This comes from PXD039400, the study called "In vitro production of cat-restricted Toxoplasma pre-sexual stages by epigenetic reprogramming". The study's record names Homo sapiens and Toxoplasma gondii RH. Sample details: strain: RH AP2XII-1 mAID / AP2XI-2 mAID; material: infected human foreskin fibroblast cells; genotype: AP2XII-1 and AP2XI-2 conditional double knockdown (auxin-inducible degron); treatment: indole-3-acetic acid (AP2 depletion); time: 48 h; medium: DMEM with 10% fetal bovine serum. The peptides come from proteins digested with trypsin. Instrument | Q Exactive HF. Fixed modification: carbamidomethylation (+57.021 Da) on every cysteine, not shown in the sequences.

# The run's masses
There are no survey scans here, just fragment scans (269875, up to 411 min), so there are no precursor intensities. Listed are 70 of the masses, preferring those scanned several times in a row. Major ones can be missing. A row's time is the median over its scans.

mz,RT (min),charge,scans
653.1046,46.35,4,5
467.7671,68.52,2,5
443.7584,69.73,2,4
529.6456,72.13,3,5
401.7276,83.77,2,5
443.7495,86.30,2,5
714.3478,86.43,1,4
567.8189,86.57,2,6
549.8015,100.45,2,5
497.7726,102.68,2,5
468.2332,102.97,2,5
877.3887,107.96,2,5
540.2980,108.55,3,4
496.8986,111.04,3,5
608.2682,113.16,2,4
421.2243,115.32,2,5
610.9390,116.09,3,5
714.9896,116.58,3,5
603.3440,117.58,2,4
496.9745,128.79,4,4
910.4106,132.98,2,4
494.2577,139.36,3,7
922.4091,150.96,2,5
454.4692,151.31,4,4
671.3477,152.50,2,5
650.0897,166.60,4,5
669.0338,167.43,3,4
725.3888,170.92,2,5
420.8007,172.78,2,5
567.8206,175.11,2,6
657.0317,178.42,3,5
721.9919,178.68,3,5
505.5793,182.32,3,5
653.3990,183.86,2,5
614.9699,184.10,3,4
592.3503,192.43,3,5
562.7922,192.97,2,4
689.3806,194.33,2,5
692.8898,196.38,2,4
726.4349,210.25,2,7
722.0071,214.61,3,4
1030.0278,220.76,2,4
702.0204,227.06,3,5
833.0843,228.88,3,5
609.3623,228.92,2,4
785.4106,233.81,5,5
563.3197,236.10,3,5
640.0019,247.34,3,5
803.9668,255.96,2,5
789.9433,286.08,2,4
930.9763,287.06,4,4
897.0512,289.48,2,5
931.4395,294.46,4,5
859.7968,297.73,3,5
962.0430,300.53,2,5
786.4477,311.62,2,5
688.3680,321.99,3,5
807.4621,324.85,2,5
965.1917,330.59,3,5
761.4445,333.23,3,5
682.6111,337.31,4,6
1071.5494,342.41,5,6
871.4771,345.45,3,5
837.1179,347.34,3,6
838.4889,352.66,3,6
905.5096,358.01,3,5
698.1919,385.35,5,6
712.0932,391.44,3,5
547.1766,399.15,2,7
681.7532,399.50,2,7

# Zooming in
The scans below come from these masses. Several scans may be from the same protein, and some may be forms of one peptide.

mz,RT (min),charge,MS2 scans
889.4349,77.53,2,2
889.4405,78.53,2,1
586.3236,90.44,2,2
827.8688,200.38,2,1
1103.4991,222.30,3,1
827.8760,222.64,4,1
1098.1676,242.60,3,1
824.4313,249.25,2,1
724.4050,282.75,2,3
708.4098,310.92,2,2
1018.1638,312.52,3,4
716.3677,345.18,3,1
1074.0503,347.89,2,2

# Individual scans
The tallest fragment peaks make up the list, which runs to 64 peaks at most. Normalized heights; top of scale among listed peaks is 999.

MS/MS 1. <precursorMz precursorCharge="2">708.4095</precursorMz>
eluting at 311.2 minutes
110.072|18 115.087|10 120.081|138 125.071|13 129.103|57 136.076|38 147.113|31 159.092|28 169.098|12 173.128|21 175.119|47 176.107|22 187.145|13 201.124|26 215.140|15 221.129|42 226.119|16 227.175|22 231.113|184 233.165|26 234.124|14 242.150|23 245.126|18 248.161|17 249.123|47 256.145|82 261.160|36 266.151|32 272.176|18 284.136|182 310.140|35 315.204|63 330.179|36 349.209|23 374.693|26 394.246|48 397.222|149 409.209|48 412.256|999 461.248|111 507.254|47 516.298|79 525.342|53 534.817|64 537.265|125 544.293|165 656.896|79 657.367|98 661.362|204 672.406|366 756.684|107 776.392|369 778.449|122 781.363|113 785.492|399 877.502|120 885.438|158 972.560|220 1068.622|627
Best hit: FTVPWIFLPPAK - 99%
Annotated peaks: 412.256 y4 | 1068.622 y9 | 785.492 y7 | 672.406 y6 | 231.113 b2-H2O | 544.293 int(PWIF) | 397.222 int(PWI) | 120.081 immonium F | 534.817 y9++ | 315.204 y3 | 129.103 y1-H2O | 525.342 y5 | 394.246 y4-H2O | 249.123 b2 | 221.129 a2 | 261.160 int(IF) | 330.179 b3-H2O | 266.151 int(PPA) | 147.113 y1 | 159.092 immonium W | 233.165 int(IF-CO) | 201.124 y2-NH3 | 169.098 int(PA)

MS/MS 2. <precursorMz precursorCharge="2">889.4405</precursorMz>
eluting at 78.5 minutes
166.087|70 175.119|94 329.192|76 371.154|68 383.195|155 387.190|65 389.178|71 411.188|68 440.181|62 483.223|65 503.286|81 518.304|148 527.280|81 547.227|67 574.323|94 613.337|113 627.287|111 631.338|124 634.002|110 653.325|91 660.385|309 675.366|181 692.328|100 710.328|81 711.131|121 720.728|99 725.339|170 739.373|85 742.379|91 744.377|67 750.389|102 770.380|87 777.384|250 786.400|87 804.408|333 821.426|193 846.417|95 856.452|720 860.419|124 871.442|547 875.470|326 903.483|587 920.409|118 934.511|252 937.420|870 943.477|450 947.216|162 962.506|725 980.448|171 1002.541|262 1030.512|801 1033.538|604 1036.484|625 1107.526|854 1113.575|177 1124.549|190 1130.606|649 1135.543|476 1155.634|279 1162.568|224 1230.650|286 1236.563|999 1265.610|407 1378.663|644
Best hit: VM[+15.9949]WNSLSSPQGAEAVGK as its M+1 isotope - 65%; alternatively VMW[+15.9949]NSLSSPQGAEAVGK as its M+1 isotope - 15%
Annotated peaks for the leading candidate: 1030.512 y11 | 856.452 y9 | 943.477 y10 | 1230.650 y13 | 631.338 y7 | 613.337 y7-H2O | 574.323 y6 | 742.379 y8-NH3 | 770.380 b7-CH4SO | 503.286 y5 | 547.227 b4

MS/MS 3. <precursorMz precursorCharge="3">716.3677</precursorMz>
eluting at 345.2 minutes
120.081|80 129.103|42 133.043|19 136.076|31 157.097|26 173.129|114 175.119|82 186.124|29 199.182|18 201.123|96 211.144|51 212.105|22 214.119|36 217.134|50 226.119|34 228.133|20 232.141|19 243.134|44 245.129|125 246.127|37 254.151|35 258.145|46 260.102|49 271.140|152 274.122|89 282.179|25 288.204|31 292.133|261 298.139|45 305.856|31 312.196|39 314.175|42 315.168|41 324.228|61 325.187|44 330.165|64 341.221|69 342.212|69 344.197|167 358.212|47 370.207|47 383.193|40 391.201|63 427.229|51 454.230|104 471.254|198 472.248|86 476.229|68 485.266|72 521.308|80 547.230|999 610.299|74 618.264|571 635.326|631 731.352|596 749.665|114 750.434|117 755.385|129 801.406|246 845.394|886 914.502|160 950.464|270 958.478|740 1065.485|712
Best hit: SLEAAVSGLLTM[+15.9949]LNLAPCDR - 90%
Annotated peaks: 547.230 y4 | 845.394 y7 | 958.478 y8 | 731.352 y6 | 618.264 y5 | 173.129 a2 | 454.230 b5-H2O | 201.123 b2 | 274.122 y4++ | 175.119 y1 | 341.221 int(LNL) | 330.165 b3 | 258.145 int(AVS) | 243.134 int(LE) | 315.168 int(AVSG) | 383.193 b4-H2O | 228.133 int(LN) | 133.043 immonium C(cam)
Probable co-eluting peptide: GVNVTPLLPFVCL, charge 2, m/z 714.90; its peaks: 157.097 b2 | 271.140 b3 | 292.133 y2 | 370.207 b4 | 391.201 y3 | 471.254 b5 | 635.326 y5

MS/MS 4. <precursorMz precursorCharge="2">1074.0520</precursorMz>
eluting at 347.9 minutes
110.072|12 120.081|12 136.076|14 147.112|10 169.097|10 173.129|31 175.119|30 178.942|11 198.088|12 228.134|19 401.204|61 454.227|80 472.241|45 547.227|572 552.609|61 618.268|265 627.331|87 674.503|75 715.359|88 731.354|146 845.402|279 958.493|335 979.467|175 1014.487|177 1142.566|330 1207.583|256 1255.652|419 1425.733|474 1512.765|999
The same neutral mass as scan 3, at another charge, but 3 min later. Recurring here: scan 3's y1, y4, y5, y6, y7 and y8.
Best hit: SLEAAVSGLLTM[+15.9949]LNLAPCDR - 90%
Annotated peaks: 547.227 y4 | 1255.652 y11-CH4SO | 958.493 y8 | 1142.566 y10-CH4SO | 845.402 y7 | 618.268 y5 | 731.354 y6 | 715.359 b8 | 454.227 b5-H2O | 401.204 b4 | 472.241 b5 | 173.129 a2 | 175.119 y1

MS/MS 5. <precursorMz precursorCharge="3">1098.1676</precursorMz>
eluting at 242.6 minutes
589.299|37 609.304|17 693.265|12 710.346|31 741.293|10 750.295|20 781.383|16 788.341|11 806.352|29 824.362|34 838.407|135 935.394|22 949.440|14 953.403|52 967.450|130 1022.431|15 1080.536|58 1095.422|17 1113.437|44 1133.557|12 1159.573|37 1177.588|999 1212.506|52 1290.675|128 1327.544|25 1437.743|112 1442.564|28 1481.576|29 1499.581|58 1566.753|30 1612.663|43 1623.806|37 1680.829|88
Best hit: EHPDMTIECVDDGLGGEFLPLEGATSSYPR - 99%
Annotated peaks: 1177.588 y11 | 838.407 y8 | 967.450 y9 | 1290.675 y12 | 1437.743 y13 | 1680.829 y16 | 1499.581 b13 | 1080.536 y10 | 953.403 b8 | 1212.506 b10 | 1113.437 b9 | 1612.663 b14 | 589.299 y11++ | 1159.573 y11-H2O | 1623.806 y15 | 824.362 b7 | 710.346 y6 | 1481.576 b13-H2O | 806.352 b7-H2O | 1442.564 b12 | 1327.544 b11 | 935.394 b8-H2O | 750.295 b13++ | 609.304 y5 | 1095.422 b9-H2O | 781.383 y7 | 949.440 y9-H2O | 693.265 b6-H2O | 741.293 b13-H2O++

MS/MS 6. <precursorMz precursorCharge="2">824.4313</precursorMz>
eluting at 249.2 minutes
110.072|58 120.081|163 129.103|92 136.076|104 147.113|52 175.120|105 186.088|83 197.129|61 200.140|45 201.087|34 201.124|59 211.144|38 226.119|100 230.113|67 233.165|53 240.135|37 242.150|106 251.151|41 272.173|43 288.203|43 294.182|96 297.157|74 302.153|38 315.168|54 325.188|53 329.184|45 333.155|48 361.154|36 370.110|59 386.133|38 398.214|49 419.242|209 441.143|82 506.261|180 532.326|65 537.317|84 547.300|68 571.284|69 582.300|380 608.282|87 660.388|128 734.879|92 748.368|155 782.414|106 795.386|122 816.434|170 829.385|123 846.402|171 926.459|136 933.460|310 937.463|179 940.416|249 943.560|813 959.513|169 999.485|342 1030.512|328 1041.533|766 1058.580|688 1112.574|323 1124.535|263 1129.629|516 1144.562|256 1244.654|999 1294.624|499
Best hit: GQFADADGLLQLPFR - 99%
Annotated peaks: 1244.654 y11 | 943.560 y8 | 1058.580 y9 | 1129.629 y10 | 419.242 y3 | 120.081 immonium F | 660.388 y5 | 175.120 y1 | 186.088 b2 | 532.326 y4 | 333.155 b3

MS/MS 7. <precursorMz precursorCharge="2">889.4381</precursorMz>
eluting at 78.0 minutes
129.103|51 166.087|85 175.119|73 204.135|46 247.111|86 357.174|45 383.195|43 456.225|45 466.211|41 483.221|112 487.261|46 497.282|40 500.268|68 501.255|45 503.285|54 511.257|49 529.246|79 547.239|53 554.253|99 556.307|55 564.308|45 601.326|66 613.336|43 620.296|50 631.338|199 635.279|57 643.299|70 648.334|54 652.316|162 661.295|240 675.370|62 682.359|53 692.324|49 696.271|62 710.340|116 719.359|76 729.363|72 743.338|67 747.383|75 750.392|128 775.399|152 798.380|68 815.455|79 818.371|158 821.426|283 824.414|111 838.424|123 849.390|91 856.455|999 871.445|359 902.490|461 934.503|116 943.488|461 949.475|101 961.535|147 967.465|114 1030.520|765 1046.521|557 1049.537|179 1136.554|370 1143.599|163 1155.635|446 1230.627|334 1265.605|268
Best hit: VM[+15.9949]WNSLSSPQGAEAVGK as its M+1 isotope - 98%
Annotated peaks: 856.455 y9 | 1030.520 y11 | 943.488 y10 | 1230.627 y13 | 631.338 y7 | 1143.599 y12 | 483.221 int(PQGAE) | 247.111 b2 | 556.307 y6-H2O | 503.285 y5 | 547.239 b4 | 129.103 y1-H2O | 204.135 y2 | 613.336 y7-H2O

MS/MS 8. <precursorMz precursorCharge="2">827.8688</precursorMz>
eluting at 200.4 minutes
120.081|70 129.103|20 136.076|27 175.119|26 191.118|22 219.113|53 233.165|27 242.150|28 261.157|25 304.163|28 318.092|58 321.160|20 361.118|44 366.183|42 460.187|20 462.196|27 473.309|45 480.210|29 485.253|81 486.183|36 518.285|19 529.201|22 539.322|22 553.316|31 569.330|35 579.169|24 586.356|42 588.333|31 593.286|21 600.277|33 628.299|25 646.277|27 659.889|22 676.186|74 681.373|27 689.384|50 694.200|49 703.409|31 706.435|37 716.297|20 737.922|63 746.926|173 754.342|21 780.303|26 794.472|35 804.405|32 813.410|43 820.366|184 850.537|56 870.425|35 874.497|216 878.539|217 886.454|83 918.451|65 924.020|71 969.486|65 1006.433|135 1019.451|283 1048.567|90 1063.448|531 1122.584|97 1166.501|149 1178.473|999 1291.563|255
Best hit: SDDVSVCEAVLQGFE - 60%
Annotated peaks: 120.081 immonium F | 318.092 b3 | 486.183 b5-H2O | 480.210 y4 | 462.196 y4-H2O | 593.286 y5

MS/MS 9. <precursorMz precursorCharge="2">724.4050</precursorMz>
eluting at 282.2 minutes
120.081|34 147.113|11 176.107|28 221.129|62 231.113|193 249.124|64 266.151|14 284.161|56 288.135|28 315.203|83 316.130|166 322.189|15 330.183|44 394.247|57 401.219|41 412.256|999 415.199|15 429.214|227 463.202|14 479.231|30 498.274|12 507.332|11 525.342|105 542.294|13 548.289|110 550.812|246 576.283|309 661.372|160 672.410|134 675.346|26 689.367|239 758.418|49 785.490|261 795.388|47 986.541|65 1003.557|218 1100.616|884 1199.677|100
Relative to scan 1, this peptide measures about 31.99 Da heavier. Shared peaks include scan 1's b2, y1, y3, y4, y5, y6 and y7. Moved by the same mass, divided by the ion's charge: scan 1's y9 to 1100.616, y9++ to 550.812.
Best hit: FTVPW[+31.9898]IFLPPAK - 90%
Annotated peaks: 412.256 y4 | 1100.616 y9 | 576.283 int(PW[+31.9898]IF) | 785.490 y7 | 550.812 y9++ | 689.367 int(PW[+31.9898]IFL) | 429.214 int(PW[+31.9898]I) | 1003.557 y8 | 231.113 b2-H2O | 316.130 int(PW[+31.9898]) | 672.410 y6 | 525.342 y5 | 1199.677 y10 | 315.203 y3 | 986.541 y8-NH3 | 249.124 b2 | 221.129 a2 | 394.247 y4-H2O | 330.183 b3-H2O | 120.081 immonium F | 479.231 int(W[+31.9898]IF) | 288.135 int(PW[+31.9898]-CO) | 415.199 int(VPW[+31.9898]) | 266.151 int(PPA) | 542.294 y9-NH3++ | 147.113 y1

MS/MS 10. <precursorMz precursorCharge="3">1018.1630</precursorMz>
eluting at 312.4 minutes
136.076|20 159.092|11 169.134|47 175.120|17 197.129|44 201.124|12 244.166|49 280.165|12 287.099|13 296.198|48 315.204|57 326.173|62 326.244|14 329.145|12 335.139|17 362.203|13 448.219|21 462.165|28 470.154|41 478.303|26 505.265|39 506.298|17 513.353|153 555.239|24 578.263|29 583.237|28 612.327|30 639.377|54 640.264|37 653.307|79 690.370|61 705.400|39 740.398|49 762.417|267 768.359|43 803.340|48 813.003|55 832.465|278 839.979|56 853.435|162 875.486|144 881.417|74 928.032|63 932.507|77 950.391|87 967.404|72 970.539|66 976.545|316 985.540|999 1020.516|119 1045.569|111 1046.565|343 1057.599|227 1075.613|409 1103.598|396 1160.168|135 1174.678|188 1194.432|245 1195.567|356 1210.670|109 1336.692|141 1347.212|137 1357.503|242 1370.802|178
Best hit: EAGDDIGYEDEYPVEPVVVTIGNYIAPK - 90%
Annotated peaks: 985.540 y18-H2O++ | 1075.613 y10 | 976.545 y9 | 762.417 y7 | 1194.432 b11 | 1357.503 b12 | 1057.599 y10-H2O | 1174.678 y11 | 1370.802 y13 | 875.486 y8 | 950.391 b9 | 326.173 int(PVE) | 315.204 y3 | 839.979 y16-NH3++ | 244.166 y2 | 296.198 int(PVV) | 169.134 int(PV-CO) | 197.129 int(PV) | 470.154 b5-H2O | 705.400 y6 | 640.264 b7-H2O | 583.237 b6-H2O | 448.219 int(IGNY) | 136.076 immonium Y | 201.124 int(VT)

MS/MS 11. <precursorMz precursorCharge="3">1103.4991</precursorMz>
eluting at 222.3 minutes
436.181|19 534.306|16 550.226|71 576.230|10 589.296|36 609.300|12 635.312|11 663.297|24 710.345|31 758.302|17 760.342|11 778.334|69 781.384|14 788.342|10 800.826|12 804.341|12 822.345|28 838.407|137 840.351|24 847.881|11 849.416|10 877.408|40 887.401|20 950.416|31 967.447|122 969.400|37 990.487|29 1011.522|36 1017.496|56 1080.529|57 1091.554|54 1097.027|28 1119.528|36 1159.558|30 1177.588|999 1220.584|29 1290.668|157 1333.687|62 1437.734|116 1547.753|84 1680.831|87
Against scan 5, this peptide measures about 15.99 Da heavier. Shared peaks include that scan's y8, y9, y10, y11, y11++, y12, y13 and y16. Moved by the same mass: that scan's b7 to 840.351, b8 to 969.400.
Best hit: EHPDM[+15.9949]TIECVDDGLGGEFLPLEGATSSYPR - 90%
Annotated peaks: 1177.588 y11 | 1290.668 y12 | 838.407 y8 | 967.447 y9 | 1437.734 y13 | 1680.831 y16 | 1080.529 y10 | 969.400 b8 | 589.296 y11++ | 950.416 y9-NH3 | 710.345 y6 | 822.345 b7-H2O | 840.351 b7 | 781.384 y7 | 609.300 y5

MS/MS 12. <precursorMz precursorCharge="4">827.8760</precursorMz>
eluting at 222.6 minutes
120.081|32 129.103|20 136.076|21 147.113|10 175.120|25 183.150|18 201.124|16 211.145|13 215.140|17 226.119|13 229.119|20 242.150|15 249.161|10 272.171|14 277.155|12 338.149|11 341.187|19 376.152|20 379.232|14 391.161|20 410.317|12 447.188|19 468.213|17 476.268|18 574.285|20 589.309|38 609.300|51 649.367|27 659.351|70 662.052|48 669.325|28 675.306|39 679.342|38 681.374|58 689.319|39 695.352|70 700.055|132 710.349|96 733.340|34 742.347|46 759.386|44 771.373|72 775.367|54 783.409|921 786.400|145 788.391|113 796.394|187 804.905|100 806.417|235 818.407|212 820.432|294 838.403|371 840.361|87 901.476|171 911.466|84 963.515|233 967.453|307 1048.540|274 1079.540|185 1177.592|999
Same neutral mass as scan 11, at another charge and at about the same time. The peaks in common include scan 11's b7, y5, y6, y8, y9 and y11.
Best hit: EHPDM[+15.9949]TIECVDDGLGGEFLPLEGATSSYPR - 90%
Annotated peaks: 1177.592 y11 | 838.403 y8 | 967.453 y9 | 710.349 y6 | 840.361 b7 | 609.300 y5 | 120.081 immonium F | 175.120 y1 | 136.076 immonium Y | 391.161 int(GGEF) | 272.171 y2

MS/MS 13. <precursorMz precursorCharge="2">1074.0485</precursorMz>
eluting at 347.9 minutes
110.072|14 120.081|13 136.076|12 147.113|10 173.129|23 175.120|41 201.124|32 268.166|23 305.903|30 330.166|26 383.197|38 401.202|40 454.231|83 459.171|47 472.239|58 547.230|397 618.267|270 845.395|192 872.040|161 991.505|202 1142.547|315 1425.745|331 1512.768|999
Same neutral mass as scan 3, in a different charge state, but 3 min later. Shared peaks include scan 3's b2, b3, y1, y4, y5 and y7.
Best hit: SLEAAVSGLLTM[+15.9949]LNLAPCDR - 90%
Annotated peaks: 547.230 y4 | 1425.745 y13-CH4SO | 618.267 y5 | 845.395 y7 | 454.231 b5-H2O | 472.239 b5 | 175.120 y1 | 401.202 b4 | 383.197 b4-H2O | 201.124 b2 | 330.166 b3 | 173.129 a2

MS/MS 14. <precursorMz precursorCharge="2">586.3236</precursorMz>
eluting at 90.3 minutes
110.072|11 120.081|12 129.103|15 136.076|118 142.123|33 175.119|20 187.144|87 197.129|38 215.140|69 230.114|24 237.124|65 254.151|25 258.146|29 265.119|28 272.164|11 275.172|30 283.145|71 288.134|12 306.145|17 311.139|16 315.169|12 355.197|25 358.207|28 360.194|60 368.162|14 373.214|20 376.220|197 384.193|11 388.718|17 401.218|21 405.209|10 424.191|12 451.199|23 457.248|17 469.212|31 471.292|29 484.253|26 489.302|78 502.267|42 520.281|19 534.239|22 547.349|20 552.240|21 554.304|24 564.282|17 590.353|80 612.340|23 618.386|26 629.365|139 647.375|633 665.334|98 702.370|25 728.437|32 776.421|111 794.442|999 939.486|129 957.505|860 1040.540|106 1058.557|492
Best hit: ITYFGTLTQK - 99%
Annotated peaks: 794.442 y7 | 957.505 y8 | 647.375 y6 | 1058.557 y9 | 376.220 y3 | 629.365 y6-H2O | 939.486 y8-H2O | 136.076 immonium Y | 1040.540 y9-H2O | 665.334 b6-H2O | 187.144 a2 | 590.353 y5 | 489.302 y4 | 283.145 int(YF-CO) | 215.140 b2 | 237.124 int(TY-CO) | 360.194 b3-H2O | 197.129 b2-H2O | 469.212 int(TYFG) | 275.172 y2 | 258.146 y2-NH3 | 471.292 y4-H2O | 358.207 y3-H2O | 265.119 int(TY) | 254.151 int(GTL-H2O) | 230.114 int(TQ) | 306.145 int(FGT) | 388.718 y7-H2O++ | 564.282 b5-H2O | 311.139 int(YF) | 129.103 y1-H2O | 368.162 int(YFG) | 120.081 immonium F | 288.134 int(FGT-H2O) | 272.164 int(GTL)

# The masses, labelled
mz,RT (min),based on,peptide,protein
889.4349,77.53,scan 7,VM[+15.9949]WNSLSSPQGAEAVGK as its M+1 isotope,Coatomer subunit gamma (B6KDL6)
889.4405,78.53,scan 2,VM[+15.9949]WNSLSSPQGAEAVGK as its M+1 isotope (uncertain),"Coatomer subunit gamma (B6KDL6), if the peptide is right"
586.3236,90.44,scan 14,ITYFGTLTQK,SAG-3 (E2IPQ4)
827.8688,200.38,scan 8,SDDVSVCEAVLQGFE (uncertain),"Coatomer subunit gamma (B6KDL6), if the peptide is right"
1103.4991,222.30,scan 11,EHPDM[+15.9949]TIECVDDGLGGEFLPLEGATSSYPR,SAG-3 (E2IPQ4)
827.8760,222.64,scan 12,EHPDM[+15.9949]TIECVDDGLGGEFLPLEGATSSYPR,SAG-3 (E2IPQ4)
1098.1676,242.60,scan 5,EHPDMTIECVDDGLGGEFLPLEGATSSYPR,SAG-3 (E2IPQ4)
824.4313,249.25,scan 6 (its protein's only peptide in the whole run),GQFADADGLLQLPFR,"Translation initiation factor IF-2, related (A0A0F7UYI0) (rests on one peptide)"
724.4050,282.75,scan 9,FTVPW[+31.9898]IFLPPAK,SAG-3 (E2IPQ4)
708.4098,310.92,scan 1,FTVPWIFLPPAK,SAG-3 (E2IPQ4)
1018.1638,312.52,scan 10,EAGDDIGYEDEYPVEPVVVTIGNYIAPK,Coatomer subunit gamma (B6KDL6)
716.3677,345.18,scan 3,SLEAAVSGLLTM[+15.9949]LNLAPCDR,Coatomer subunit gamma (B6KDL6)
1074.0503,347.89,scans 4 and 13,SLEAAVSGLLTM[+15.9949]LNLAPCDR,Coatomer subunit gamma (B6KDL6)

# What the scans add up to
- Scans 1, 5, 9, 11, 12 and 14: 3 peptides of SAG-3 (E2IPQ4, Toxoplasma gondii). These scans cover residues 55-64, 89-118 and 166-177 of its 385 residues.
- Scans 3, 4, 7, 10 and 13: 3 peptides of Coatomer subunit gamma (BN1205_020600, B6KDL6, Toxoplasma gondii). These scans cover residues 905-932, 941-957 and 964-983 of its 1044 residues. Scans 2 and 8 may belong here too.